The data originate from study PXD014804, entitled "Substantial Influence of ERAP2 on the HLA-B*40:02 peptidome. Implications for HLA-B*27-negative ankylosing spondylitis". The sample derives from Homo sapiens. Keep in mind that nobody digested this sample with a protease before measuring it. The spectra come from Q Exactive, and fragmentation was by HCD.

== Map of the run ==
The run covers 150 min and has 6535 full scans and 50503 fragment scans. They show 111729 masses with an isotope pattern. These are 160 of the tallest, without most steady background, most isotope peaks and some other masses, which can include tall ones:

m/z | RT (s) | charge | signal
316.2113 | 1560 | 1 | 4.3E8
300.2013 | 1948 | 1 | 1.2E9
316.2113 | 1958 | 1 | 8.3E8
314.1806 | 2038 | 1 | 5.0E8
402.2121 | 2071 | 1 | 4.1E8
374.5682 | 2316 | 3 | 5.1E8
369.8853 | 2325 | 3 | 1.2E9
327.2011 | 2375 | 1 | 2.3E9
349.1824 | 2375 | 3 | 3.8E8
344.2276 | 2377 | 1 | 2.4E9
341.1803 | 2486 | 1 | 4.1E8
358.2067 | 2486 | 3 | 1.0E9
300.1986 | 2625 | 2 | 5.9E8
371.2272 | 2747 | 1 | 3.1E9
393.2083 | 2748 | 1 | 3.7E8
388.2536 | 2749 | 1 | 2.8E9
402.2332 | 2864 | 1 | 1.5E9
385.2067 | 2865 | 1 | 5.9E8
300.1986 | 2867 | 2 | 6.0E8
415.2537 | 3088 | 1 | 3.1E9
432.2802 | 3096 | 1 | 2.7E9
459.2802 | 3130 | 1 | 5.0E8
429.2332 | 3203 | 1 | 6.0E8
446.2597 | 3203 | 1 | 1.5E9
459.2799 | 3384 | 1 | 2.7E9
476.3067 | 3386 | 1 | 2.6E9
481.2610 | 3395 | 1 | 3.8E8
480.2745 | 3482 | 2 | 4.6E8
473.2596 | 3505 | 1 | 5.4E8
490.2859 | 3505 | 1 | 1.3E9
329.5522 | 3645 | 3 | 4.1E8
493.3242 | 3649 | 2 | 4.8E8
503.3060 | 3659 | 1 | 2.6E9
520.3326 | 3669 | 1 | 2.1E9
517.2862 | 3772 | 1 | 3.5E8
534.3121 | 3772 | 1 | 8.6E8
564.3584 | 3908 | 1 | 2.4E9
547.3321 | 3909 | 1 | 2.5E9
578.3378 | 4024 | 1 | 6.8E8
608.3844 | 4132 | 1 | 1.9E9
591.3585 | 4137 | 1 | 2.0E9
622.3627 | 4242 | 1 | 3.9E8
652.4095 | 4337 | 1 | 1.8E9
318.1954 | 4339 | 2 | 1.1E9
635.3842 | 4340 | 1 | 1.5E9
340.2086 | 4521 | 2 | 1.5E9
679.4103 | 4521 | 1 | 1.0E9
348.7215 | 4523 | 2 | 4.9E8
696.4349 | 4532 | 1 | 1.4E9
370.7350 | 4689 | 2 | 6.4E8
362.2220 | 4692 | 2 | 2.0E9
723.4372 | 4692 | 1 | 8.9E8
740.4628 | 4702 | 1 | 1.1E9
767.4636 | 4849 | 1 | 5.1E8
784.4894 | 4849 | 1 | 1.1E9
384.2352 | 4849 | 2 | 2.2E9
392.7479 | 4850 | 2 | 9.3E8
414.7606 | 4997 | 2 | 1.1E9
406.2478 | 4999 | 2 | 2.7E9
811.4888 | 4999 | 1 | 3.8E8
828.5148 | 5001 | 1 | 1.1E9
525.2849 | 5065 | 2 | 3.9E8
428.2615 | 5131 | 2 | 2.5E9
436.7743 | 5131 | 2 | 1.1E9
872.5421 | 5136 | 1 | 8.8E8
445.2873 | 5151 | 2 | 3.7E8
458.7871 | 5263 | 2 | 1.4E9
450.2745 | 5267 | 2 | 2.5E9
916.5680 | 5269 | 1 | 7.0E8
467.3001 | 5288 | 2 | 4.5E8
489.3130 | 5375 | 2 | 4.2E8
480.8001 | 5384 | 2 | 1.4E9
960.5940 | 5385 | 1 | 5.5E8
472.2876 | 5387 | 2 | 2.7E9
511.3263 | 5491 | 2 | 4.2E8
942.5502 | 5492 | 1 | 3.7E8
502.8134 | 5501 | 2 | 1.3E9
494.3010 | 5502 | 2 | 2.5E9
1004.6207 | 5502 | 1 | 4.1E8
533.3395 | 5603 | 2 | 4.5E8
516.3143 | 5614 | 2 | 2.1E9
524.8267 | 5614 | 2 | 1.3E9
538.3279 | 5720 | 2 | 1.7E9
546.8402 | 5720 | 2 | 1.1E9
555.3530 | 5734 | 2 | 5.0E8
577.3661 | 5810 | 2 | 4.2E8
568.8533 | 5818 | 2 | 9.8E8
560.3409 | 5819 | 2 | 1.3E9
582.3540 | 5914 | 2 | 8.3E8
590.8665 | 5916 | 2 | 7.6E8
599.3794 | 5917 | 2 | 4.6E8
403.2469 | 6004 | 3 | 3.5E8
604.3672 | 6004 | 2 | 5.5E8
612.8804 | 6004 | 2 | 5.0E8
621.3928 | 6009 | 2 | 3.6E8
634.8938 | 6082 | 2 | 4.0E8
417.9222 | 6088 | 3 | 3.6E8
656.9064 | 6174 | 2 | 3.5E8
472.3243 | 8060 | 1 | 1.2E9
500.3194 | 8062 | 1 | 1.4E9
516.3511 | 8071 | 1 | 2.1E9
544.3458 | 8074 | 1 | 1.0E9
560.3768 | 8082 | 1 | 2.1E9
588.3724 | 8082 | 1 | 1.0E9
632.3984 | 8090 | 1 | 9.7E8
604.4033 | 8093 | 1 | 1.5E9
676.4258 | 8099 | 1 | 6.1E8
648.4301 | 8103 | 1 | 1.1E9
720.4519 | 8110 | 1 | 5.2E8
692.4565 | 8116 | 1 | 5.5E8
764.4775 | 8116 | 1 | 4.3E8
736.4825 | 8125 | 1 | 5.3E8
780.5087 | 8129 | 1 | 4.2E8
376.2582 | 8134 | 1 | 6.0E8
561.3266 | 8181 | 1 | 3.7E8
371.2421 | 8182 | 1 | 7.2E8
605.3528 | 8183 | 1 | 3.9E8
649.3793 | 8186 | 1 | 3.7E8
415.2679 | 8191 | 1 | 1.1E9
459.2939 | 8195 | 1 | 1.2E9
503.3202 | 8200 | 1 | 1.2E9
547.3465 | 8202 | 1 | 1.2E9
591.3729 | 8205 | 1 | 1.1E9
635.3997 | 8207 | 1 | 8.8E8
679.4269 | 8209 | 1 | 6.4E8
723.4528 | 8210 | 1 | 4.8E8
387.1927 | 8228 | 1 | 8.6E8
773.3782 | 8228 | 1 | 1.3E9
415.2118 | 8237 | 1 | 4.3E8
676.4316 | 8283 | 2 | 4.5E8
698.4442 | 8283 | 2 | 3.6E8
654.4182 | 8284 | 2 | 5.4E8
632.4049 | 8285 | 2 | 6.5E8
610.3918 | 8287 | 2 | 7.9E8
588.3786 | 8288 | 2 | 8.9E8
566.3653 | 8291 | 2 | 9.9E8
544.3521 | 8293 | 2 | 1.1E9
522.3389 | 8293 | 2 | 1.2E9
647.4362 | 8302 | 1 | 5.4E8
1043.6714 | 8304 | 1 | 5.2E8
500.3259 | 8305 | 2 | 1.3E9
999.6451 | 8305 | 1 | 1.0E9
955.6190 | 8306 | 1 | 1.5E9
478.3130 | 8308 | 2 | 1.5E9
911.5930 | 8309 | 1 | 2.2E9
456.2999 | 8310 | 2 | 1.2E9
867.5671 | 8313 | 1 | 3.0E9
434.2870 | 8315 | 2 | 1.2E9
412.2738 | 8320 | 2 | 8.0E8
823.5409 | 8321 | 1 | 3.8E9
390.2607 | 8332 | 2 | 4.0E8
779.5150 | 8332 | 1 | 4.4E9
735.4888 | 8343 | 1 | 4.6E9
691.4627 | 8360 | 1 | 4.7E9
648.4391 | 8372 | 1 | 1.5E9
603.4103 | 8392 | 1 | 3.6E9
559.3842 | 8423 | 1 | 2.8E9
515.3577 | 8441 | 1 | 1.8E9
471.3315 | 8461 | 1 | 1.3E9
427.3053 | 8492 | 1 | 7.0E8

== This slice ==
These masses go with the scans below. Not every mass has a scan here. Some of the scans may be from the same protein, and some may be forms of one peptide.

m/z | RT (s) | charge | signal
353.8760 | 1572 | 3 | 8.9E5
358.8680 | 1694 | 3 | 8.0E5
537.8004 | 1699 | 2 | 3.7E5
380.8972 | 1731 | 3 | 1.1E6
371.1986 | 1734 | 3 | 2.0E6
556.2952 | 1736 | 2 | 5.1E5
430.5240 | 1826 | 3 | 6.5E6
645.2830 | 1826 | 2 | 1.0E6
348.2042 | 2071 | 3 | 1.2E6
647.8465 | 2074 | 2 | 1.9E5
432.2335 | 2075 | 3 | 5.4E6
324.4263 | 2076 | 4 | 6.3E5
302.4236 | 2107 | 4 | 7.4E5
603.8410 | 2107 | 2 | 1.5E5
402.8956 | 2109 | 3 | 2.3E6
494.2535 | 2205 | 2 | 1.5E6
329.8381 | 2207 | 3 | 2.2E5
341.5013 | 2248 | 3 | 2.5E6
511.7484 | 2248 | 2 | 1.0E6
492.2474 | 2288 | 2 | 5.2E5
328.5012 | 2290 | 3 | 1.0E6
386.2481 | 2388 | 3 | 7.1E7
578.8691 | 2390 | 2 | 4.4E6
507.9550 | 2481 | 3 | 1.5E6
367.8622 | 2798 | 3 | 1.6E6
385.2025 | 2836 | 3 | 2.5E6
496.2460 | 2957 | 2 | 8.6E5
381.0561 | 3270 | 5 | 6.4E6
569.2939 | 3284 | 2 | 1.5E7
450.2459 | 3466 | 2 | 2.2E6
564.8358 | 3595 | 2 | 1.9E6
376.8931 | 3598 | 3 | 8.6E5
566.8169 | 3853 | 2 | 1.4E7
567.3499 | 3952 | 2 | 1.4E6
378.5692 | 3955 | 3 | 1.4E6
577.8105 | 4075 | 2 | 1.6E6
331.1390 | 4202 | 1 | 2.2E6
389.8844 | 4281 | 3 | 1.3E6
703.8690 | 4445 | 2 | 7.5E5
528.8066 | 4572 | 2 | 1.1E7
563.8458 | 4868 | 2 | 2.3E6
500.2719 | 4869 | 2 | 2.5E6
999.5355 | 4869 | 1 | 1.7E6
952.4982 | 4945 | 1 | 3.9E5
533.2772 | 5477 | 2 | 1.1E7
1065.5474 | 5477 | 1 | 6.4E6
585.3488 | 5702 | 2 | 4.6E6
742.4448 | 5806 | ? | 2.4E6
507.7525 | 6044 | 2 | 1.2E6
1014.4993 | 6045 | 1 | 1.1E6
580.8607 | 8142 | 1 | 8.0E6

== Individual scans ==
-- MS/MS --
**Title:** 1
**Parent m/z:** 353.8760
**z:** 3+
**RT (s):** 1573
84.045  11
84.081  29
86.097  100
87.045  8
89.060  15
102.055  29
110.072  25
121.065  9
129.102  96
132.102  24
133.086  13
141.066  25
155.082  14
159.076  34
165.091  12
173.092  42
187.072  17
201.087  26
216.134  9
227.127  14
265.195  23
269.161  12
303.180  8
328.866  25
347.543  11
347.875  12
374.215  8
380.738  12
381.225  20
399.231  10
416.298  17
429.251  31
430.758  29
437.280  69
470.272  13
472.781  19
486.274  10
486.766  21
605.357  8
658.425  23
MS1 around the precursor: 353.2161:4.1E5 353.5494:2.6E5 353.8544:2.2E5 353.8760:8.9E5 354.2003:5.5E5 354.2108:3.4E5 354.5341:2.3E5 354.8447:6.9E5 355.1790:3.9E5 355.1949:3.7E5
Fragment matches: {"y1 +L": 132.102, "y3 +KR": 416.298, "y4^2+ +L": 265.195, "y5 +E": 658.425, "y7^2+ +SK": 437.280, "b2 +GE": 187.072, "a2": 159.076, "parent-H2O^3+": 347.875, "imm(E-H2O)": 84.045, "imm(K-NH3)": 84.081, "imm(L/I)": 86.097, "imm(E)": 102.055}
Possible peptides:
1. GESKELKRL [0.99]
Protein: Nuclear mitotic apparatus protein 1 (NUMA1, Q14980)

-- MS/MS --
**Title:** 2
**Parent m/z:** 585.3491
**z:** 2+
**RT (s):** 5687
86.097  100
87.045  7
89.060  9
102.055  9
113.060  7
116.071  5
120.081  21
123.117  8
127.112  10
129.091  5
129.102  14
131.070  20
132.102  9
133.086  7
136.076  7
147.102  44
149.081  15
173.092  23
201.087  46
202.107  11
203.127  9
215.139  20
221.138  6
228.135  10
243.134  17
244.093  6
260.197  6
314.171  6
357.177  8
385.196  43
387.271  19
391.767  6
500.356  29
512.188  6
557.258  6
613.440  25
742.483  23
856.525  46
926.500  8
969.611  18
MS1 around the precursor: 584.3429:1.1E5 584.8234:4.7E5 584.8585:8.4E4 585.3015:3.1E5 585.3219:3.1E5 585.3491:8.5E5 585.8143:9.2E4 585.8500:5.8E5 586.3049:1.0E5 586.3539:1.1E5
Fragment matches: {"y1 +L": 132.102, "y3 +RV": 387.271, "y4 +I": 500.356, "y5 +I": 613.440, "y6 +E": 742.483, "y7 +N": 856.525, "y8 +I": 969.611, "b2 +AE": 201.087, "b3 +I": 314.171, "b5 +NE": 557.258, "a2": 173.092, "int EI-CO": 215.139, "int IN": 228.135, "int EI": 243.134, "int NE": 244.093, "int EIN": 357.177, "imm(L/I)": 86.097, "imm(E)": 102.055}
Possible peptides:
1. AEINEIIRVL [0.99]
Protein: Vinculin (VCL, P18206)

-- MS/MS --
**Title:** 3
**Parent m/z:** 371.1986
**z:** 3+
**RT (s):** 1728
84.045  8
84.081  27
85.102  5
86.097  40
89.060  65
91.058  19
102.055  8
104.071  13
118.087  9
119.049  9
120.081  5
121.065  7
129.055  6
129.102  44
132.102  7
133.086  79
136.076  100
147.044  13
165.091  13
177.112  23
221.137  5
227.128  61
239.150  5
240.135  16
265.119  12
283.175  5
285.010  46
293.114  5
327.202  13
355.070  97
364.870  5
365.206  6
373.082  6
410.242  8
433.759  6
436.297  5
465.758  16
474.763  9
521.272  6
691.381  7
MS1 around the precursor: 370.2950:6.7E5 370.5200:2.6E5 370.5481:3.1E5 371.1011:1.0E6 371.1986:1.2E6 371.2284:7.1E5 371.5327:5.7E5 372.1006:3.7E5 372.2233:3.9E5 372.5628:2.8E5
Fragment matches: {"y1 +V": 118.087, "y4 +M[Oxidation]QK": 521.272, "y6 +GI": 691.381, "y7^2+ +K": 410.242, "y8^2+ +E": 474.763, "b2 +YE": 293.114, "y8-H2O^2+": 465.758, "a2": 265.119, "imm(E-H2O)": 84.045, "imm(K-NH3)": 84.081, "imm(L/I)": 86.097, "imm(E)": 102.055, "imm(Y)": 136.076}
Possible peptides:
1. YEKGIM[Oxidation]QKV [0.99]
Protein: ETS translocation variant 4 (ETV4, P43268) (or a close relative)

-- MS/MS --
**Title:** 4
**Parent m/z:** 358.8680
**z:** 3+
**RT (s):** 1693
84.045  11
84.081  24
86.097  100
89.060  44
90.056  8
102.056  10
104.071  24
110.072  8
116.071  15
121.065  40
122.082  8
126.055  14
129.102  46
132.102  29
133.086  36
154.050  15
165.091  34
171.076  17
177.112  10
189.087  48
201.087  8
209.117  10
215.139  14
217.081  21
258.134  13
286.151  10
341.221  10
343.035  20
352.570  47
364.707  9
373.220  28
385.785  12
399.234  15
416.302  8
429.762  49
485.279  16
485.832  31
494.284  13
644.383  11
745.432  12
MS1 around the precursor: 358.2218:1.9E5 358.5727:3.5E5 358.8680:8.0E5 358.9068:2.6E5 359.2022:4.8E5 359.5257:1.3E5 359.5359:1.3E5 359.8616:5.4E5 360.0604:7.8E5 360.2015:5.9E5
Fragment matches: {"y1 +L": 132.102, "y5": 644.383, "y6 +T": 745.432, "y6^2+": 373.220, "y7^2+ +L": 429.762, "y8^2+ +E": 494.284, "b2 +SE": 217.081, "y6-NH3^2+": 364.707, "y8-H2O^2+": 485.279, "a2": 189.087, "imm(E-H2O)": 84.045, "imm(K-NH3)": 84.081, "imm(L/I)": 86.097, "imm(E)": 102.056}
Possible peptides:
1. SELTKRNNL [0.99]
Protein: Signal-regulatory protein beta-1 (SIRPB1, O00241)

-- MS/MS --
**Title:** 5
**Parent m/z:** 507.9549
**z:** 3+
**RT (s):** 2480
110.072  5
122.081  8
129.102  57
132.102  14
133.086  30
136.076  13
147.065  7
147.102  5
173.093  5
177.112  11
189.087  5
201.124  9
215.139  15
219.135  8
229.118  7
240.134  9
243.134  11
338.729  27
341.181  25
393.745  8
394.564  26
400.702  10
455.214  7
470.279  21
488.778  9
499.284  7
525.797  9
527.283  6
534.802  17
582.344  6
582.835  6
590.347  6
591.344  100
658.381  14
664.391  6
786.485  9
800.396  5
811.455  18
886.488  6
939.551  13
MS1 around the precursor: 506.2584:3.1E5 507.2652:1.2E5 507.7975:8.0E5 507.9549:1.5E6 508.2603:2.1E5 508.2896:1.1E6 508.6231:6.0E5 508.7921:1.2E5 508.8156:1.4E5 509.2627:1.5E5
Fragment matches: no assignments
Possible peptides: not identified

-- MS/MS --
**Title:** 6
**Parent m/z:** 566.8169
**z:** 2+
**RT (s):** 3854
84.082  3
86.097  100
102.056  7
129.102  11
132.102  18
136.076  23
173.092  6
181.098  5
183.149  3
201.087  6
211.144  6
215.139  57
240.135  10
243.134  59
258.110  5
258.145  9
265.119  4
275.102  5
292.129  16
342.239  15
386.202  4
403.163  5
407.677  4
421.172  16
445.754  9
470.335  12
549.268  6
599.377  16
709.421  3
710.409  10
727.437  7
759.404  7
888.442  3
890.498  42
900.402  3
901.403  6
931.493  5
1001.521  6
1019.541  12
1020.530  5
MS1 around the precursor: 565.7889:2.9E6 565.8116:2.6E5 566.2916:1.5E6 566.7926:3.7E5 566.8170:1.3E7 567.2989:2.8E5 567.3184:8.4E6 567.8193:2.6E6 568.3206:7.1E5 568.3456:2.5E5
Fragment matches: {"y1 +L": 132.102, "y3 +PL": 342.239, "y4 +K": 470.335, "y5 +E": 599.377, "y6 +Q": 727.437, "y7 +Y": 890.498, "y7^2+": 445.754, "y8 +E": 1019.541, "b2 +IE": 243.134, "b7": 888.442, "y6-H2O": 709.421, "y6-NH3": 710.409, "a2": 215.139, "int PL-CO": 183.149, "int PL": 211.144, "int EK-H2O": 240.135, "int QE": 258.110, "int EK": 258.145, "int YQ": 292.129, "int QEK": 386.202, "int EYQ-H2O": 403.163, "int EYQ": 421.172, "int YQEK": 549.268, "imm(K-NH3)": 84.082, "imm(L/I)": 86.097, "imm(E)": 102.056, "imm(Y)": 136.076}
Possible peptides:
1. IEYQEKPLL [0.99]
Protein: Acyl-CoA 6-desaturase (FADS2, O95864)

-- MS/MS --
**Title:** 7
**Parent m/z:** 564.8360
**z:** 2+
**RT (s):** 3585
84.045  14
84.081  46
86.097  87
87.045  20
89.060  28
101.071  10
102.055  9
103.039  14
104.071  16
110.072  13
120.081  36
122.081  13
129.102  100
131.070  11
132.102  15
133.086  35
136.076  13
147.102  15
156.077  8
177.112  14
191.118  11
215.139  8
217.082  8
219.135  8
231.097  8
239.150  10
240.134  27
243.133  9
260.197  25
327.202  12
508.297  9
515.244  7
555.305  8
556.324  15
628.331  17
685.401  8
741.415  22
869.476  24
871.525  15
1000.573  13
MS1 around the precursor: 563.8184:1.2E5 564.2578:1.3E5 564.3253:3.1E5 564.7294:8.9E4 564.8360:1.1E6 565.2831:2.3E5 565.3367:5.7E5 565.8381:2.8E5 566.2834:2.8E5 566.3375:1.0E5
Fragment matches: {"y1 +L": 132.102, "y2 +K": 260.197, "y8": 871.525, "y9 +E": 1000.573, "b5": 515.244, "b6 +I": 628.331, "b7 +I": 741.415, "b8 +Q": 869.476, "b2-H2O": 240.134, "parent-NH3^2+": 556.324, "imm(E-H2O)": 84.045, "imm(K-NH3)": 84.081, "imm(L/I)": 86.097, "imm(Q)": 101.071, "imm(E)": 102.055}
Possible peptides:
1. KEAADIIQKL [0.80]
2. KELQEQLKI [0.15]
The evidence is split between these peptides.
Protein: Exocyst complex component 5 (EXOC5, O00471), if the peptide is right

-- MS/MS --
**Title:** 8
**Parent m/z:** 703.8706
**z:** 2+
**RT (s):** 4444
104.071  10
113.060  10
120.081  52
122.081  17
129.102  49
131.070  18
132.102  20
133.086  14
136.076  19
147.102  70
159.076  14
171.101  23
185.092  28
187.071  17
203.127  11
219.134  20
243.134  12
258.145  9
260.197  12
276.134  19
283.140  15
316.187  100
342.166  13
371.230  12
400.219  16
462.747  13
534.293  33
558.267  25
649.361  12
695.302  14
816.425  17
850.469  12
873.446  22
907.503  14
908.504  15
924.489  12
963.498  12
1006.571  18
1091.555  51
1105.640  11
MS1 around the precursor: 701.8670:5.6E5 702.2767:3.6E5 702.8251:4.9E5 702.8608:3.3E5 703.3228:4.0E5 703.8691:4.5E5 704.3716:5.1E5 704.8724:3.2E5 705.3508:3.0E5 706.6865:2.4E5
Fragment matches: {"y1 +L": 132.102, "y2 +S": 219.134, "y3 +P": 316.187, "y8": 873.446, "b2 +KE": 258.145, "b3 +I": 371.230, "b4 +Y": 534.293, "b7 +PGQ": 816.425, "b8 +F": 963.498, "b9 +Q": 1091.555, "int PS": 185.092, "int EI": 243.134, "int QF": 276.134, "int PGQ": 283.140, "int PGQFQ": 558.267, "imm(F)": 120.081, "imm(Y)": 136.076}
Possible peptides:
1. KEIYPGQFQPSL [0.99]
Protein: NAD-dependent protein deacetylase sirtuin-1 (SIRT1, Q96EB6)

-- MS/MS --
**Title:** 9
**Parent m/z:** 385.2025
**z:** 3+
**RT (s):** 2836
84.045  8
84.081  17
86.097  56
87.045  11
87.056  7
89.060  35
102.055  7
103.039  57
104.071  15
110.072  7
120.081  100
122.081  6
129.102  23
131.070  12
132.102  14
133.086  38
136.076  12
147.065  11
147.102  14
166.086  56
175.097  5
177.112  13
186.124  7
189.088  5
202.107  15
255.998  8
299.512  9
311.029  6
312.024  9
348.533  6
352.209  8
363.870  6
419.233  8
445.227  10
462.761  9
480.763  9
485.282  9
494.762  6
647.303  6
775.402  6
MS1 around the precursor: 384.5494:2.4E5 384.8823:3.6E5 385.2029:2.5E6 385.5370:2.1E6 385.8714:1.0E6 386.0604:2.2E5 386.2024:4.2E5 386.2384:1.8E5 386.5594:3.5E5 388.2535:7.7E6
Fragment matches: {"y1 +F": 166.086, "b5": 647.303, "b6 +K": 775.402, "b7^2+ +N": 445.227, "b8^2+ +V": 494.762, "parent-CH4SO^3+": 363.870, "imm(E-H2O)": 84.045, "imm(K-NH3)": 84.081, "imm(L/I)": 86.097, "imm(N)": 87.056, "imm(E)": 102.055, "imm(F)": 120.081}
Possible peptides:
1. M[Oxidation]EKEIKNVF [0.98]
Protein: Sentrin-specific protease 1 (SENP1, Q9P0U3)

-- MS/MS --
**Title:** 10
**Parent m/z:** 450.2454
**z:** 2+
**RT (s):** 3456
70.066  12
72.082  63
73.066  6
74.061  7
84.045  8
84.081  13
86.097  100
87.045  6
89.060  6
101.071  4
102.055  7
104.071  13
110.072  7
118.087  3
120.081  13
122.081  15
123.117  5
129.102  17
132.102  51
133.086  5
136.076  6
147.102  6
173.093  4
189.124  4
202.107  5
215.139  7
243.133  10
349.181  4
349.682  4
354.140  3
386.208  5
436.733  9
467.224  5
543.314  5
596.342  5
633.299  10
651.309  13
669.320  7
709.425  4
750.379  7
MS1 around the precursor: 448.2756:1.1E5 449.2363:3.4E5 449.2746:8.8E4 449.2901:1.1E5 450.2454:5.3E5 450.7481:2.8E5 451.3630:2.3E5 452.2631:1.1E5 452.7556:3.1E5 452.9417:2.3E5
Fragment matches: {"y1 +L": 132.102, "b3 +TDH": 354.140, "b4 +L": 467.224, "b6 +TT": 669.320, "b6-H2O": 651.309, "b7-H2O": 750.379, "a1": 74.061, "int LT": 215.139, "imm(V)": 72.082, "imm(L/I)": 86.097, "imm(H)": 110.072}
Possible peptides:
1. TDHLTTVL [0.95]
Protein: Uncharacterized protein C8orf76 (C8orf76, Q96K31) (or a close relative)

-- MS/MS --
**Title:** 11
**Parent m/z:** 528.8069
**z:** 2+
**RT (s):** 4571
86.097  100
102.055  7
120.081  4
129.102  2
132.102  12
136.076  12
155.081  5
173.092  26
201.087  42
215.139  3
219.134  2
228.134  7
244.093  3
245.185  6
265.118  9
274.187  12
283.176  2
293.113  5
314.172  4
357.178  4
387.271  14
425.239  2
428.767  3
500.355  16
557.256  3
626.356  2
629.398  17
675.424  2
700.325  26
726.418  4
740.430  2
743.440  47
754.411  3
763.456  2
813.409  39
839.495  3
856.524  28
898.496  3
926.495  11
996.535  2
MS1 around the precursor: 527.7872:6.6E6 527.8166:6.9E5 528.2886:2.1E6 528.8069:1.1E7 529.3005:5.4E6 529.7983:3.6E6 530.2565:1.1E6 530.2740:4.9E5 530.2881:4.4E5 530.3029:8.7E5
Relative to scan 2, the neutral mass is about 113.08 Da lighter. Recurring here: scan 2's b2, b3 and b5. Moved by the same mass: that scan's y3 to 274.187 (y2 here), y4 to 387.271 (y3 here), y5 to 500.355 (y4 here), y6 to 629.398 (y5 here), y7 to 743.440 (y6 here).
Fragment matches: {"y2 +RV": 274.187, "y3 +I": 387.271, "y4 +I": 500.355, "y5 +E": 629.398, "y6 +N": 743.440, "y7 +I": 856.524, "y7^2+": 428.767, "b2 +AE": 201.087, "b3 +I": 314.172, "b5 +NE": 557.256, "y6-NH3": 726.418, "y7-NH3": 839.495, "a2": 173.092, "int IN": 228.134, "int NE": 244.093, "int EIN": 357.178, "imm(L/I)": 86.097, "imm(E)": 102.055}
Possible peptides:
1. AEINEIIRV [0.99]
Protein: Vinculin (VCL, P18206)

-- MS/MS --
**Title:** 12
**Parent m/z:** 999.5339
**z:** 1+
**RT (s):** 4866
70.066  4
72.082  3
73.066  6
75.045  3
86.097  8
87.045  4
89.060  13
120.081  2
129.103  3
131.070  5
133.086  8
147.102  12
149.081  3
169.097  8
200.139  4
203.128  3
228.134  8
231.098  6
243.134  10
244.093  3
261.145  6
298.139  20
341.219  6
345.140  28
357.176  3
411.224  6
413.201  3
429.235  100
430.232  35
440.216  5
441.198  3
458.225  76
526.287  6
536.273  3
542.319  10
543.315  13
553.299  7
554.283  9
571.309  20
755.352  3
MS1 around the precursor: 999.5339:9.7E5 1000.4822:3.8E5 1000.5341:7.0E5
Fragment matches: {"y2 +EI": 261.145, "y4 +PA": 429.235, "y5 +I": 542.319, "b2 +TE": 231.098, "b3 +N": 345.140, "b4 +I": 458.225, "b5 +I": 571.309, "y2-H2O": 243.134, "y4-H2O": 411.224, "b4-H2O": 440.216, "b4-NH3": 441.198, "b5-H2O": 553.299, "b5-NH3": 554.283, "a4": 430.232, "a5": 543.315, "int PA": 169.097, "int NI-CO": 200.139, "int NI": 228.134, "int EN": 244.093, "int PAE": 298.139, "int NII": 341.219, "int ENI": 357.176, "imm(P)": 70.066, "imm(L/I)": 86.097}
Possible peptides:
1. TENIIPAEI [0.99]
Protein: Dedicator of cytokinesis protein 2 (DOCK2, Q92608)

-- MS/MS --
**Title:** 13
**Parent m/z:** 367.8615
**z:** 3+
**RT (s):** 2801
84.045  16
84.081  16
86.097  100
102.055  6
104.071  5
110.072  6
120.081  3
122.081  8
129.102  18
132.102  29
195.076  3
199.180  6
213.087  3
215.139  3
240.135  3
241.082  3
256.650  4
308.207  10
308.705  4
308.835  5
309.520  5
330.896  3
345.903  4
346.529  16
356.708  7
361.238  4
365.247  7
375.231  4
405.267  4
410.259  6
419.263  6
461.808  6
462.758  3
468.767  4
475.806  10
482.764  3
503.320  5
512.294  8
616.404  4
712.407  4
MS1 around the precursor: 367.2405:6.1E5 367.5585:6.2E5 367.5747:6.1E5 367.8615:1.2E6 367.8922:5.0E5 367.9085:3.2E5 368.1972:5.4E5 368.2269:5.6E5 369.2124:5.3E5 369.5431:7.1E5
Fragment matches: {"y1 +L": 132.102, "y3 +RS": 375.231, "y4 +H": 512.294, "y4^2+": 256.650, "y6 +SI": 712.407, "y6^2+": 356.708, "y8-H2O^2+": 468.767, "b2-CH4SO": 213.087, "parent-CH4SO^3+": 346.529, "imm(E-H2O)": 84.045, "imm(L/I)": 86.097, "imm(E)": 102.055, "imm(H)": 110.072}
Possible peptides:
1. M[Oxidation]EISIHRSL [0.98]
Protein: Serine/threonine-protein kinase PLK1 (PLK1, P53350)

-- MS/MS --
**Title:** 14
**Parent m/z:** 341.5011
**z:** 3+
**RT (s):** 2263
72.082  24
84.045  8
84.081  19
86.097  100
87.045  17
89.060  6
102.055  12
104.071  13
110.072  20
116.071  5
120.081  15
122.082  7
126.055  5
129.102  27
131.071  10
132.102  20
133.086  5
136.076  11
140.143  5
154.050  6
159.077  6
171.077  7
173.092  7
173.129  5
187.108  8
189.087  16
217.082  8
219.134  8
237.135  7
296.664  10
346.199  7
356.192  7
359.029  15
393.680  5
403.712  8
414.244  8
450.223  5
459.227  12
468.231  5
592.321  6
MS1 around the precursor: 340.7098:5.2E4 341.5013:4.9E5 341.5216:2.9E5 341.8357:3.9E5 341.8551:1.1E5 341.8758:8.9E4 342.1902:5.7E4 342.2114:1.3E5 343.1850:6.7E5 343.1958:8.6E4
Fragment matches: {"y1 +L": 132.102, "y2 +S": 219.134, "y3 +H": 356.192, "y5 +HV": 592.321, "y5^2+": 296.664, "y6^2+ +V": 346.199, "y7^2+ +D": 403.712, "y8^2+ +E": 468.231, "b2 +SE": 217.082, "y8-H2O^2+": 459.227, "b7-H2O^2+": 393.680, "a2": 189.087, "int VH": 237.135, "imm(V)": 72.082, "imm(E-H2O)": 84.045, "imm(L/I)": 86.097, "imm(E)": 102.055, "imm(H)": 110.072}
Possible peptides:
1. SEDVHVHSL [0.99]
Protein: Acyl-coenzyme A thioesterase 8 (ACOT8, O14734)

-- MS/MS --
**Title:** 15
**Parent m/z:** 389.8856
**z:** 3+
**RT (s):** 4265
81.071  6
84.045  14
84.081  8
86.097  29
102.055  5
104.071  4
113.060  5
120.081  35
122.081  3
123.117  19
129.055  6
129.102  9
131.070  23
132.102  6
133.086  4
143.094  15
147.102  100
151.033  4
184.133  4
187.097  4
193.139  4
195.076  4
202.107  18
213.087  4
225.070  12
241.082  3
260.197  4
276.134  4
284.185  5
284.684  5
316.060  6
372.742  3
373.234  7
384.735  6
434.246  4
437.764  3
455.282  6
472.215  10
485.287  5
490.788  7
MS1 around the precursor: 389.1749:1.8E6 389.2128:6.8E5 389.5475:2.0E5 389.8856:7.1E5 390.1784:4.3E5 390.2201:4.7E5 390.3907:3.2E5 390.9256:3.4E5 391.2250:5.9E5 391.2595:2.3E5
Fragment matches: {"y1 +L": 132.102, "y2 +K": 260.197, "y7^2+": 455.282, "y6-NH3^2+": 373.234, "b2-H2O": 241.082, "a1": 102.055, "imm(E-H2O)": 84.045, "imm(K-NH3)": 84.081, "imm(L/I)": 86.097, "imm(F)": 120.081}
Possible peptides:
1. EEFQVFKKL [0.90]
Protein: Transcription termination factor 4, mitochondrial (MTERF4, Q7Z6M4)

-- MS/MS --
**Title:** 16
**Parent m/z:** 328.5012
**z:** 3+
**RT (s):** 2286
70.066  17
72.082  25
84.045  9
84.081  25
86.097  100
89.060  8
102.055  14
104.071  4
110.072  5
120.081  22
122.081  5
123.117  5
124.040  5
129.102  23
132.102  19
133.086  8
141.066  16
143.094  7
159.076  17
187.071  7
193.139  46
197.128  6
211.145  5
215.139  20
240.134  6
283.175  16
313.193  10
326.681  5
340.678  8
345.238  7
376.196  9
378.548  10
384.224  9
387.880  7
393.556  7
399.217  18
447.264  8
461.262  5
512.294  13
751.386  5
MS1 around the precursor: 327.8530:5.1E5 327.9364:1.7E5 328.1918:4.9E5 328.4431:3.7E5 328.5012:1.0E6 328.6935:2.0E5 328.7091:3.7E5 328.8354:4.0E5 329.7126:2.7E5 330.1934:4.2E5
Fragment matches: {"y1 +L": 132.102, "y4 +SRH": 512.294, "y5^2+ +L": 313.193, "y7^2+ +GD": 399.217, "b2 +GE": 187.071, "a2": 159.076, "imm(E-H2O)": 84.045, "imm(L/I)": 86.097, "imm(E)": 102.055, "imm(H)": 110.072}
Possible peptides:
1. GEGDLSRHL [0.99]
Protein: Abnormal spindle-like microcephaly-associated protein (ASPM, Q8IZT6)

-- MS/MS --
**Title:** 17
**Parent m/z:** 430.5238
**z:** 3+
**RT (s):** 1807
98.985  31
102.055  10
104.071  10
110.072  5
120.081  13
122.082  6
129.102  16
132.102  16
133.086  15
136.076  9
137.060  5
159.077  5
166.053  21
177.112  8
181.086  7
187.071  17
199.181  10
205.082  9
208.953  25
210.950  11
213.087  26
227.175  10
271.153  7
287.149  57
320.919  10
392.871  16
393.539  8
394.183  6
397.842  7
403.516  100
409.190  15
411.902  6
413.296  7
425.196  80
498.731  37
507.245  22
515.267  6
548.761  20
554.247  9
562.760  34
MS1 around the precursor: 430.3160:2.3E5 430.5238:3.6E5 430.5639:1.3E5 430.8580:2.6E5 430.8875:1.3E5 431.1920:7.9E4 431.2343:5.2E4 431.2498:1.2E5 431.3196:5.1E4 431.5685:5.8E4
Fragment matches: {"y1 +M[Oxidation]": 166.053, "b6^2+": 425.196, "b7^2+ +F": 498.731, "b8^2+ +Q": 562.760, "b8-NH3^2+": 554.247, "parent-CH4SO^3+": 409.190, "imm(E)": 102.055, "imm(F)": 120.081, "imm(Y)": 136.076}
Possible peptides:
1. YERREDFQM[Oxidation] [0.90]
Protein: Dedicator of cytokinesis protein 2 (DOCK2, Q92608)

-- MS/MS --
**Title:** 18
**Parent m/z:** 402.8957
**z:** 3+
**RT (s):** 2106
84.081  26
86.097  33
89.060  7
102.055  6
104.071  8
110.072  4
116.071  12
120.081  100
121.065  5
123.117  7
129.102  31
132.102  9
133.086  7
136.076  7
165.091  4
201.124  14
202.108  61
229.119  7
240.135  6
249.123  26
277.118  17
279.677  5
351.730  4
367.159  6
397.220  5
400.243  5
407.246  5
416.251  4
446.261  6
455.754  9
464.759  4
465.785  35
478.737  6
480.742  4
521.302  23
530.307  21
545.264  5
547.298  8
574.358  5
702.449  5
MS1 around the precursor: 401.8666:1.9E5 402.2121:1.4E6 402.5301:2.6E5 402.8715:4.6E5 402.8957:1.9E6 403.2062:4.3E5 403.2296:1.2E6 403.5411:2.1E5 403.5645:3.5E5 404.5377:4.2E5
Fragment matches: {"y1 +L": 132.102, "y4 +GEK": 446.261, "y5 +K": 574.358, "y6 +K": 702.449, "y6^2+": 351.730, "y7^2+ +E": 416.251, "y8^2+ +V": 465.785, "y9^2+ +E": 530.307, "b2 +FE": 277.118, "y7-H2O^2+": 407.246, "y9-H2O^2+": 521.302, "a2": 249.123, "parent-NH3^3+": 397.220, "int EV-CO": 201.124, "int EV": 229.119, "imm(K-NH3)": 84.081, "imm(L/I)": 86.097, "imm(E)": 102.055, "imm(F)": 120.081}
Possible peptides:
1. FEVEKKGEKL [0.99]
Protein: Ataxin-10 (ATXN10, Q9UBB4)

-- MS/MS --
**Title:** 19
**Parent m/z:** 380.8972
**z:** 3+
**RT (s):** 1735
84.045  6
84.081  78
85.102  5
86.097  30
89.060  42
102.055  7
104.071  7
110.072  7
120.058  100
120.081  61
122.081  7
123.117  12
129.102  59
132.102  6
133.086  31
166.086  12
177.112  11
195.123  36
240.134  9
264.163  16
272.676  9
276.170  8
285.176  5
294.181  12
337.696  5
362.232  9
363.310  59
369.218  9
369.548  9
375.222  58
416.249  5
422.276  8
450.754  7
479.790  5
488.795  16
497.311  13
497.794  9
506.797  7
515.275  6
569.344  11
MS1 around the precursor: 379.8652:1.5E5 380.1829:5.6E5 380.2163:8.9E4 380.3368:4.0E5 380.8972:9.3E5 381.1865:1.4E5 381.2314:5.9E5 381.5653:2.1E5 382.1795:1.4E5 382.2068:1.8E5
Fragment matches: {"y1 +F": 166.086, "y2 +K": 294.181, "y3 +K": 422.276, "y4 +F": 569.344, "y4^2+": 285.176, "y8^2+": 506.797, "y2-H2O": 276.170, "y8-H2O^2+": 497.794, "b2-H2O": 240.134, "b3-NH3": 369.218, "b8-NH3^2+": 479.790, "parent-NH3^3+": 375.222, "imm(E-H2O)": 84.045, "imm(K-NH3)": 84.081, "imm(E)": 102.055, "imm(F)": 120.081}
Possible peptides:
1. KEKSVFKKF [0.99]
Protein: SWI/SNF-related matrix-associated actin-dependent regulator of chromatin subfamily A member 5 (SMARCA5, O60264) (or a close relative)

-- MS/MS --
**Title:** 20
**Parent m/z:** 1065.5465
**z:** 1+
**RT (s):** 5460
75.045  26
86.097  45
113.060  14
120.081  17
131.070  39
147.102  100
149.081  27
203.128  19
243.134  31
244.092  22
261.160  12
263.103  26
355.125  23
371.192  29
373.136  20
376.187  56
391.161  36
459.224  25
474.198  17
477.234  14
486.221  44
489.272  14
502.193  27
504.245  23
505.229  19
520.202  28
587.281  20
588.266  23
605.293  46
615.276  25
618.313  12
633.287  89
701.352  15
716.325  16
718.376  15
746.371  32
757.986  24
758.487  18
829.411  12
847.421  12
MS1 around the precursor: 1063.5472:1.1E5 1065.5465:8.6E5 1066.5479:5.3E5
Fragment matches: {"b2 +IE": 243.134, "b3 +Q": 371.192, "b4 +D": 486.221, "b5 +F": 633.287, "b6 +I": 746.371, "b7 +T": 847.421, "b5-H2O": 615.276, "b7-H2O": 829.411, "a5": 605.293, "a6": 718.376, "int EQD-H2O": 355.125, "int EQD": 373.136, "int DFI": 376.187, "int QDF": 391.161, "int DFIT": 477.234, "int QDFI": 504.245, "int EQDF": 520.202, "imm(L/I)": 86.097, "imm(F)": 120.081}
Possible peptides:
1. IEQDFITSL [0.99]
Protein: Lymphocyte antigen 75 (LY75, O60449)

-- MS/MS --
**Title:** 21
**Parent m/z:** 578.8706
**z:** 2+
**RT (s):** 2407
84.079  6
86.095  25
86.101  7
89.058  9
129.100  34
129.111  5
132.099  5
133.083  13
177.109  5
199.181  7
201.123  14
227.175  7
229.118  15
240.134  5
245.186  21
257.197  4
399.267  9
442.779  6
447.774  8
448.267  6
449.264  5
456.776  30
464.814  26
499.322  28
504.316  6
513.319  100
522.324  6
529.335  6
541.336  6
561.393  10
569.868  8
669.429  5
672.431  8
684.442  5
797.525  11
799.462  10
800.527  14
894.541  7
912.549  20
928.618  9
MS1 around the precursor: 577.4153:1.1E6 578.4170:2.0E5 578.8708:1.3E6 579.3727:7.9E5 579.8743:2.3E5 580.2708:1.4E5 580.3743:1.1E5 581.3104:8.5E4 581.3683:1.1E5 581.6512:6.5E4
Fragment matches: {"y1 +L": 132.099, "y2 +I": 245.186, "y6": 672.431, "y7 +K": 800.527, "y8 +K": 928.618, "y8^2+": 464.814, "y9^2+ +E": 529.335, "b2 +VE": 229.118, "b7": 799.462, "b8 +L": 912.549, "b8^2+": 456.776, "b9^2+ +I": 513.319, "y2-H2O": 227.175, "b8-H2O": 894.541, "b8-H2O^2+": 447.774, "b8-NH3^2+": 448.267, "b9-H2O^2+": 504.316, "a2": 201.123, "parent-H2O^2+": 569.868, "int KK": 257.197, "imm(K-NH3)": 84.079, "imm(L/I)": 86.095}
Possible peptides:
1. VEKKGEKLIL [0.99]
Protein: Ataxin-10 (ATXN10, Q9UBB4)

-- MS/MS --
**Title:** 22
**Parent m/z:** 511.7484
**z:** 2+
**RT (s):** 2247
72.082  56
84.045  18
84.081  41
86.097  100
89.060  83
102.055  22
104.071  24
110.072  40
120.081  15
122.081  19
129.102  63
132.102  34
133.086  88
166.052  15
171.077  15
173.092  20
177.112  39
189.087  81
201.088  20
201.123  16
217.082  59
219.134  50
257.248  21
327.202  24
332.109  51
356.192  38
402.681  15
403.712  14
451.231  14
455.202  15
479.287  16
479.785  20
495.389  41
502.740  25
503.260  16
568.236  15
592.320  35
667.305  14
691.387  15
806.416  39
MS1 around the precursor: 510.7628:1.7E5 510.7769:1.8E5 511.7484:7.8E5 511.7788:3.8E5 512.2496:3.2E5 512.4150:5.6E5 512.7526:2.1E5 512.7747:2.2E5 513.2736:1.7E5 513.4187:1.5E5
Same neutral mass as scan 14, at another charge and at about the same time. Recurring here: that scan's b2, y1, y2, y3, y5 and y7^2+.
Fragment matches: {"y1 +L": 132.102, "y2 +S": 219.134, "y3 +H": 356.192, "y5 +HV": 592.320, "y6 +V": 691.387, "y7 +D": 806.416, "y7^2+": 403.712, "b2 +SE": 217.082, "b3 +D": 332.109, "b5 +VH": 568.236, "b6 +V": 667.305, "b7^2+ +H": 402.681, "y2-H2O": 201.123, "a2": 189.087, "parent-H2O^2+": 502.740, "int DVHV": 451.231, "imm(V)": 72.082, "imm(E-H2O)": 84.045, "imm(L/I)": 86.097, "imm(E)": 102.055, "imm(H)": 110.072}
Possible peptides:
1. SEDVHVHSL [0.99]
Protein: Acyl-coenzyme A thioesterase 8 (ACOT8, O14734)

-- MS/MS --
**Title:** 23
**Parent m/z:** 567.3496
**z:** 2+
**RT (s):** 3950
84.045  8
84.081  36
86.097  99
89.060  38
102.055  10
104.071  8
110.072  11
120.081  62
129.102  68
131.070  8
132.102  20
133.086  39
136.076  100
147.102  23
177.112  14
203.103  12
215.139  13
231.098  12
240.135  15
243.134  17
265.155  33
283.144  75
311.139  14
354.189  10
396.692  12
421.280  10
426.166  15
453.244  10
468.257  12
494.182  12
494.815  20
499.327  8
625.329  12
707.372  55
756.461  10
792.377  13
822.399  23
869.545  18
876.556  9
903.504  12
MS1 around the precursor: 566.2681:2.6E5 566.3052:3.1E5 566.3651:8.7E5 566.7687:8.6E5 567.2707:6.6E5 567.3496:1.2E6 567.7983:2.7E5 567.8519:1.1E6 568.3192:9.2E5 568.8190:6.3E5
Fragment matches: {"y2 +FV": 265.155, "y8": 876.556, "b7": 756.461, "b8 +I": 869.545, "b2-H2O": 240.135, "imm(E-H2O)": 84.045, "imm(K-NH3)": 84.081, "imm(L/I)": 86.097, "imm(E)": 102.055, "imm(F)": 120.081}
Possible peptides:
1. KEISGKIIFV [0.90]
Protein: Polyadenylate-binding protein 4 (PABPC4, Q13310)

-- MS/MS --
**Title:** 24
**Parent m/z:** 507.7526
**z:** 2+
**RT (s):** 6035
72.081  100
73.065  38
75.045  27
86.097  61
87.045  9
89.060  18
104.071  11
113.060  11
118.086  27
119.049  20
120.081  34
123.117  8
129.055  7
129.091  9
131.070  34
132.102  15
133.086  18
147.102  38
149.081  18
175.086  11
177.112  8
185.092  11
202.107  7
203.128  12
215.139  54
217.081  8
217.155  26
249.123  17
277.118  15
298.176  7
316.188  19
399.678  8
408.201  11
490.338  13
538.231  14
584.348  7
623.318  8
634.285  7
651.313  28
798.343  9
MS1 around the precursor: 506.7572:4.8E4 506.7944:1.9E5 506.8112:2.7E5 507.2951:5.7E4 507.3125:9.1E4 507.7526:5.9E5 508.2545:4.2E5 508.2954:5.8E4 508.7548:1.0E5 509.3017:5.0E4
Fragment matches: {"y1 +V": 118.086, "y2 +V": 217.155, "b2 +FE": 277.118, "b4 +FN": 538.231, "b5 +I": 651.313, "b6 +M[Oxidation]": 798.343, "b5-NH3": 634.285, "a2": 249.123, "a5": 623.318, "imm(V)": 72.081, "imm(L/I)": 86.097, "imm(F)": 120.081}
Possible peptides:
1. FEFNIM[Oxidation]VV [0.99]
Protein: Septin-9 (SEPTIN9, Q9UHD8) (or a close relative)

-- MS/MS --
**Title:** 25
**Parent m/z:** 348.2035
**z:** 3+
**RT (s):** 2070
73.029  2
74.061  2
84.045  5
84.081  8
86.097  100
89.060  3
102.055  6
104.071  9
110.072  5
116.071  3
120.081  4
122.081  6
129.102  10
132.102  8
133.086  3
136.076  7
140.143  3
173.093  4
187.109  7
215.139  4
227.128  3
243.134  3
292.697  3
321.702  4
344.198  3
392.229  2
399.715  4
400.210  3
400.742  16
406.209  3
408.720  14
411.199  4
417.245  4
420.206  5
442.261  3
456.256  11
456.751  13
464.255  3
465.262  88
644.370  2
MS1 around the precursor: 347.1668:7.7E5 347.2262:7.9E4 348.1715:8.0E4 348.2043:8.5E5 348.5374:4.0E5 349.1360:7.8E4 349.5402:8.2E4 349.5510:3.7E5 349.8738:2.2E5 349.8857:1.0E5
Fragment matches: {"y1 +L": 132.102, "y3 +RE": 417.245, "y5 +QV": 644.370, "y6^2+ +R": 400.742, "y7^2+ +E": 465.262, "b2 +IE": 243.134, "b7^2+": 456.256, "y6-NH3^2+": 392.229, "y7-NH3^2+": 456.751, "a2": 215.139, "imm(E-H2O)": 84.045, "imm(L/I)": 86.097, "imm(E)": 102.055}
Possible peptides:
1. IERQVREL [0.98]
Protein: Structural maintenance of chromosomes protein 3 (SMC3, Q9UQE7)

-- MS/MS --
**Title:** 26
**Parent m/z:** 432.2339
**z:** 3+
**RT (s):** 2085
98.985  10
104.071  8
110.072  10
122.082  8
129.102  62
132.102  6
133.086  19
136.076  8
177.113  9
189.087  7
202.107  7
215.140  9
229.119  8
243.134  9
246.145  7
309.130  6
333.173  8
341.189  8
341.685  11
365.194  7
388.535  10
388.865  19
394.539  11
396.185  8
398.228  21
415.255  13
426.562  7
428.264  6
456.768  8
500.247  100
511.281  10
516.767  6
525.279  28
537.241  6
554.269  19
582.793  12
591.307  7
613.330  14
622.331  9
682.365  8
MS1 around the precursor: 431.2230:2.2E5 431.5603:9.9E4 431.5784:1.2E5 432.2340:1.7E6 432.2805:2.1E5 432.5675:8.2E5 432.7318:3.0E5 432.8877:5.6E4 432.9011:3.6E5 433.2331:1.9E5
Fragment matches: {"y1 +L": 132.102, "y2 +N": 246.145, "y5 +NGH": 554.269, "y6 +K": 682.365, "y6^2+": 341.685, "y7^2+ +L": 398.228, "b4": 500.247, "b5 +L": 613.330, "b9^2+": 525.279, "y2-NH3": 229.119, "y3-H2O": 365.194, "y5-NH3": 537.241, "y6-NH3^2+": 333.173, "b9-NH3^2+": 516.767, "parent-NH3^3+": 426.562, "int NGH": 309.130, "imm(H)": 110.072}
Possible peptides:
1. REVDLKNGHNL [0.99]
Protein: Histone-lysine N-methyltransferase, H3 lysine-79 specific (DOT1L, Q8TEK3)

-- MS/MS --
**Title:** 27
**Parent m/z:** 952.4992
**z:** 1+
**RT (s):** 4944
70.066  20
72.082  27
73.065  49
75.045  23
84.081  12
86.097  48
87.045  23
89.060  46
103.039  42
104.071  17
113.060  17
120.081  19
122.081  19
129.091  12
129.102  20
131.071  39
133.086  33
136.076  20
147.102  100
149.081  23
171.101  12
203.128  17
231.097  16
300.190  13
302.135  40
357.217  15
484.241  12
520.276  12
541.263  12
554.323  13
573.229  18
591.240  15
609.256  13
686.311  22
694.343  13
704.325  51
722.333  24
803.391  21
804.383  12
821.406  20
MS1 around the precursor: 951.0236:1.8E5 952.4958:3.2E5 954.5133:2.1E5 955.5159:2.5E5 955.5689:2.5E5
Fragment matches: {"b2 +TE": 231.097, "b3 +A": 302.135, "b6 +YGS": 609.256, "b7 +L": 722.333, "b8 +V": 821.406, "b6-H2O": 591.240, "b7-H2O": 704.325, "b8-H2O": 803.391, "a7": 694.343, "int SLV": 300.190, "imm(V)": 72.082, "imm(L/I)": 86.097, "imm(Y)": 136.076}
Possible peptides:
1. TEAYGSLVL [0.99]
Protein: Leucine-rich repeat-containing protein 42 (LRRC42, Q9Y546)

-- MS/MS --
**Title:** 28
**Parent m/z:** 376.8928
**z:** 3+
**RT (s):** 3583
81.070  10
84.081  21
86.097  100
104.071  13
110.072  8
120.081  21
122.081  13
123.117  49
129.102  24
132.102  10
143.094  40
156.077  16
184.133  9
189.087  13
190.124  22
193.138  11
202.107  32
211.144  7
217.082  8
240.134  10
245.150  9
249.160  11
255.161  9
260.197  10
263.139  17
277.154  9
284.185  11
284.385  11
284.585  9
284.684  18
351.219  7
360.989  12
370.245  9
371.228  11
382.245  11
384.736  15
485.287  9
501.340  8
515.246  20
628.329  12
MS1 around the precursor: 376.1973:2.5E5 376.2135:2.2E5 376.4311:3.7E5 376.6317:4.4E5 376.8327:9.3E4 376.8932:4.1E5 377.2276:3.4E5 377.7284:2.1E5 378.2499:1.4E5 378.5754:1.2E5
Fragment matches: {"y1 +L": 132.102, "y2 +K": 260.197, "y4 +IQ": 501.340, "b5": 515.246, "b6 +I": 628.329, "y3-H2O": 370.245, "y3-NH3": 371.228, "b2-H2O": 240.134, "imm(K-NH3)": 84.081, "imm(L/I)": 86.097}
Possible peptides:
1. KEAADIIQKL [0.85]
2. KELQEQLKI [0.05]
The evidence is split between these peptides.
Protein: Exocyst complex component 5 (EXOC5, O00471)

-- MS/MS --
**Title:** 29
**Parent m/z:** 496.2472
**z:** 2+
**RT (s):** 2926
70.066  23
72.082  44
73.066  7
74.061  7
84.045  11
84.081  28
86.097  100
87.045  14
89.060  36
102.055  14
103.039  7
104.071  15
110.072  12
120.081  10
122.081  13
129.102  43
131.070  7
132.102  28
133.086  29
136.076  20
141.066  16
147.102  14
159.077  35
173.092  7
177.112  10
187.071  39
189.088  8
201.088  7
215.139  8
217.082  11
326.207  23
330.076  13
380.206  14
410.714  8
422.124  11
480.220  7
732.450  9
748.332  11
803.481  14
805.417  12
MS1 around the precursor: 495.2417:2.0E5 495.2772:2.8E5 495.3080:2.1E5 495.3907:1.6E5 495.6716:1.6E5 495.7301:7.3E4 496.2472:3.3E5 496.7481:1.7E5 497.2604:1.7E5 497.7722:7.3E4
Fragment matches: {"y1 +L": 132.102, "y3 +PP": 326.207, "y7": 805.417, "b2 +GE": 187.071, "a2": 159.077, "int DQVH": 480.220, "imm(P)": 70.066, "imm(V)": 72.082, "imm(E-H2O)": 84.045, "imm(L/I)": 86.097, "imm(E)": 102.055, "imm(H)": 110.072}
Possible peptides:
1. GEDQVHPPL [0.85]
Protein: Aryl hydrocarbon receptor repressor (AHRR, A9YTQ3)

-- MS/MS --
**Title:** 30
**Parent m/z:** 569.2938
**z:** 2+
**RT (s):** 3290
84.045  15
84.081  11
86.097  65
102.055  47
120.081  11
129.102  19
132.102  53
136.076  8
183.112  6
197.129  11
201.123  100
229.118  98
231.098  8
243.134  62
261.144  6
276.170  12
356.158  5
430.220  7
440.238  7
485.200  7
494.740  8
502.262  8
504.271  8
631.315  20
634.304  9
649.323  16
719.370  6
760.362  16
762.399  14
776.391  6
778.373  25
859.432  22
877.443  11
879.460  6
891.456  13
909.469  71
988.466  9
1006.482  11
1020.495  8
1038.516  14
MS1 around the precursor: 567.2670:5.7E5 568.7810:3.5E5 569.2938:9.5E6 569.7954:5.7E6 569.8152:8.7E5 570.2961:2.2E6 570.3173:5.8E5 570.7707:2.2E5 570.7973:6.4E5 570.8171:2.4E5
Fragment matches: {"y1 +L": 132.102, "y2 +E": 261.144, "y7": 634.304, "y8 +K": 762.399, "y9 +F": 909.469, "y10 +E": 1038.516, "b2 +VE": 229.118, "b7": 719.370, "b8 +G": 776.391, "b9 +T": 877.443, "b10 +E": 1006.482, "y2-H2O": 243.134, "y9-H2O": 891.456, "y10-H2O": 1020.495, "b6-NH3": 631.315, "b9-H2O": 859.432, "b9-H2O^2+": 430.220, "b10-H2O": 988.466, "b10-H2O^2+": 494.740, "a2": 201.123, "int TE": 231.098, "int FK": 276.170, "imm(E-H2O)": 84.045, "imm(K-NH3)": 84.081, "imm(L/I)": 86.097, "imm(E)": 102.055, "imm(F)": 120.081}
Possible peptides:
1. VEFKSGAGTEL [0.99]
Protein: Signal-regulatory protein beta-1 (SIRPB1, O00241) (or a close relative)

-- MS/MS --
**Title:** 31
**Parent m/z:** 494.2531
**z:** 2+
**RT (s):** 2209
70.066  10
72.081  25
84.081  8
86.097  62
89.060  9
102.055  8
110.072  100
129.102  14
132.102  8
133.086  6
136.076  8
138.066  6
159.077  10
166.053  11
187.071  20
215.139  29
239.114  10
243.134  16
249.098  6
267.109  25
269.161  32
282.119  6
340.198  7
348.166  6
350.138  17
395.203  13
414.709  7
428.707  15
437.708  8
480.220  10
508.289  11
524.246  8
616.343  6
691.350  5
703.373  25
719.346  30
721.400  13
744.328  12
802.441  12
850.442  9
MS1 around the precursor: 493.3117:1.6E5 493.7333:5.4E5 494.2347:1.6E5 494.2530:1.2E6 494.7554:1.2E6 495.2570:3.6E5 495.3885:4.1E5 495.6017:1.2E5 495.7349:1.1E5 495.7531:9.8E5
Fragment matches: {"y1 +L": 132.102, "y2 +H": 269.161, "y3 +A": 340.198, "y5 +PA": 508.289, "y7 +VN": 721.400, "y8 +E": 850.442, "b2 +HE": 267.109, "b4 +VN": 480.220, "b7 +PAA": 719.346, "b8^2+ +H": 428.707, "b2-H2O": 249.098, "b3-H2O": 348.166, "a2": 239.114, "a7": 691.350, "imm(P)": 70.066, "imm(V)": 72.081, "imm(L/I)": 86.097, "imm(E)": 102.055, "imm(H)": 110.072}
Possible peptides:
1. HEVNPAAHL [0.99]
Protein: Tumor necrosis factor ligand superfamily member 14 (TNFSF14, O43557)

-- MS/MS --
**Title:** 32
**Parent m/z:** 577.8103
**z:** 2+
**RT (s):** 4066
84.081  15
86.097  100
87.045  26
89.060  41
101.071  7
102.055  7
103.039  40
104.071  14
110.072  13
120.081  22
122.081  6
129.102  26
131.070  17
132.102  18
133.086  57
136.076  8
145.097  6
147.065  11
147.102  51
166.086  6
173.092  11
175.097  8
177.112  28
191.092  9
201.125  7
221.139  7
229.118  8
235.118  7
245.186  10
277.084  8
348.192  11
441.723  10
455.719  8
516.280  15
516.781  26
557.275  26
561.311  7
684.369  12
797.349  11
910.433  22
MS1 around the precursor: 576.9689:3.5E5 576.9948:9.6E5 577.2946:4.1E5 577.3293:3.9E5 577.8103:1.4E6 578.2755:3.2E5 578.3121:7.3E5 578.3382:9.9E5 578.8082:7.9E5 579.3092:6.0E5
Fragment matches: {"y1 +L": 132.102, "y2 +I": 245.186, "b2 +M[Oxidation]E": 277.084, "b6": 797.349, "b7 +L": 910.433, "b7^2+": 455.719, "imm(K-NH3)": 84.081, "imm(L/I)": 86.097, "imm(Q)": 101.071, "imm(E)": 102.055, "imm(Y)": 136.076}
Possible peptides:
1. M[Oxidation]EYTKQLIL [0.98]
Protein: HEAT repeat-containing protein 1 (HEATR1, Q9H583)

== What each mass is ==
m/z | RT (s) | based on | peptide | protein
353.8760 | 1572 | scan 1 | GESKELKRL | NUMA1
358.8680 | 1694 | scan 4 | SELTKRNNL | SIRPB1
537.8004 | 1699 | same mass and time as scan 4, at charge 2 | SELTKRNNL | SIRPB1
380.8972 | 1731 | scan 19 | KEKSVFKKF | SMARCA5 (or a close relative)
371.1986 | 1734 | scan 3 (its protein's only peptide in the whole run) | YEKGIM[Oxidation]QKV | ETV4 (or a close relative) (rests on one peptide)
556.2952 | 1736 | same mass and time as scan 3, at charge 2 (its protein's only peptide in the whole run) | YEKGIM[Oxidation]QKV | ETV4 (or a close relative) (rests on one peptide)
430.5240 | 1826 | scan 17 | YERREDFQM[Oxidation] | DOCK2
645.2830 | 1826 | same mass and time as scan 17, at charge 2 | YERREDFQM[Oxidation] | DOCK2
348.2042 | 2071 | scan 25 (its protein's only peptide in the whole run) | IERQVREL | SMC3 (rests on one peptide)
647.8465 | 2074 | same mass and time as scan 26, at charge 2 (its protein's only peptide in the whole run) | REVDLKNGHNL | DOT1L (rests on one peptide)
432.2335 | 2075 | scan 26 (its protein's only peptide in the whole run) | REVDLKNGHNL | DOT1L (rests on one peptide)
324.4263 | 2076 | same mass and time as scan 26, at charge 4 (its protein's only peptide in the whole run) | REVDLKNGHNL | DOT1L (rests on one peptide)
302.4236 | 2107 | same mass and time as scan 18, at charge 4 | FEVEKKGEKL | ATXN10
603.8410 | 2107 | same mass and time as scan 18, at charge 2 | FEVEKKGEKL | ATXN10
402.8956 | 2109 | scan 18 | FEVEKKGEKL | ATXN10
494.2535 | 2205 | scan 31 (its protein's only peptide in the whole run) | HEVNPAAHL | TNFSF14 (rests on one peptide)
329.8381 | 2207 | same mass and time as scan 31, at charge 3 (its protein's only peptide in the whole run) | HEVNPAAHL | TNFSF14 (rests on one peptide)
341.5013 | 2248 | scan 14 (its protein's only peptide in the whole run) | SEDVHVHSL | ACOT8 (rests on one peptide)
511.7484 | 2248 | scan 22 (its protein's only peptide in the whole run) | SEDVHVHSL | ACOT8 (rests on one peptide)
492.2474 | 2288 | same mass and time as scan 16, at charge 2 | GEGDLSRHL | ASPM
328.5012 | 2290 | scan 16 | GEGDLSRHL | ASPM
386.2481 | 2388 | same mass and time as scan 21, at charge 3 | VEKKGEKLIL | ATXN10
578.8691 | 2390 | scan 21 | VEKKGEKLIL | ATXN10
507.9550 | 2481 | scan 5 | no label | -
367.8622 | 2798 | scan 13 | M[Oxidation]EISIHRSL | PLK1
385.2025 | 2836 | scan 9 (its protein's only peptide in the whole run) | M[Oxidation]EKEIKNVF | SENP1 (rests on one peptide)
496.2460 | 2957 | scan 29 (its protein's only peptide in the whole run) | GEDQVHPPL | AHRR (rests on one peptide)
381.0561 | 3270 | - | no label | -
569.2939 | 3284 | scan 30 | VEFKSGAGTEL | SIRPB1 (or a close relative)
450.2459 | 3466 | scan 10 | TDHLTTVL | C8orf76 (or a close relative)
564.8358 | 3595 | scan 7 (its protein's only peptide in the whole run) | KEAADIIQKL (uncertain) | EXOC5, if the peptide is right (rests on one peptide)
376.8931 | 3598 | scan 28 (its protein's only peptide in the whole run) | KEAADIIQKL | EXOC5 (rests on one peptide)
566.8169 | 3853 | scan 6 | IEYQEKPLL | FADS2
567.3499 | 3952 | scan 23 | KEISGKIIFV | PABPC4
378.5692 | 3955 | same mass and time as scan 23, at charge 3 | KEISGKIIFV | PABPC4
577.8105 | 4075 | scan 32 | M[Oxidation]EYTKQLIL | HEATR1
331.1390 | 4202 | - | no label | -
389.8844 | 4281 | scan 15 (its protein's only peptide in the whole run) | EEFQVFKKL | MTERF4 (rests on one peptide)
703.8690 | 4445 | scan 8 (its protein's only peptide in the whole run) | KEIYPGQFQPSL | SIRT1 (rests on one peptide)
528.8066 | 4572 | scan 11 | AEINEIIRV | VCL
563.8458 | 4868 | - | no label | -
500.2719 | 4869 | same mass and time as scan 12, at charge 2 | TENIIPAEI | DOCK2
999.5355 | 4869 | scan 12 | TENIIPAEI | DOCK2
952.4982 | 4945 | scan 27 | TEAYGSLVL | LRRC42
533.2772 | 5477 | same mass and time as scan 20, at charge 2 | IEQDFITSL | LY75
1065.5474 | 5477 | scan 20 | IEQDFITSL | LY75
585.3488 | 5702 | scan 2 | AEINEIIRVL | VCL
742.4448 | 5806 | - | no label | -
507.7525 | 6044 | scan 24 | FEFNIM[Oxidation]VV | SEPTIN9 (or a close relative)
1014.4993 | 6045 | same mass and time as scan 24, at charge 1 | FEFNIM[Oxidation]VV | SEPTIN9 (or a close relative)
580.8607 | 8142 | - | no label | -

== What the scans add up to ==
- Scans 2 and 11: 2 peptides of Vinculin (VCL, P18206). These scans cover residues 239-248 of its 1134 residues.
- Scans 4 and 30: 2 peptides of Signal-regulatory protein beta-1 (SIRPB1, O00241). These scans cover residues 93-101 and 131-141 of its 398 residues. 1 of the peptides could also come from a close relative.
- Scans 12 and 17: 2 peptides of Dedicator of cytokinesis protein 2 (DOCK2, Q92608). These scans cover residues 77-85 and 1368-1376 of its 1830 residues.
- Scans 18 and 21: 2 peptides of Ataxin-10 (ATXN10, Q9UBB4). These scans cover residues 455-466 of its 475 residues.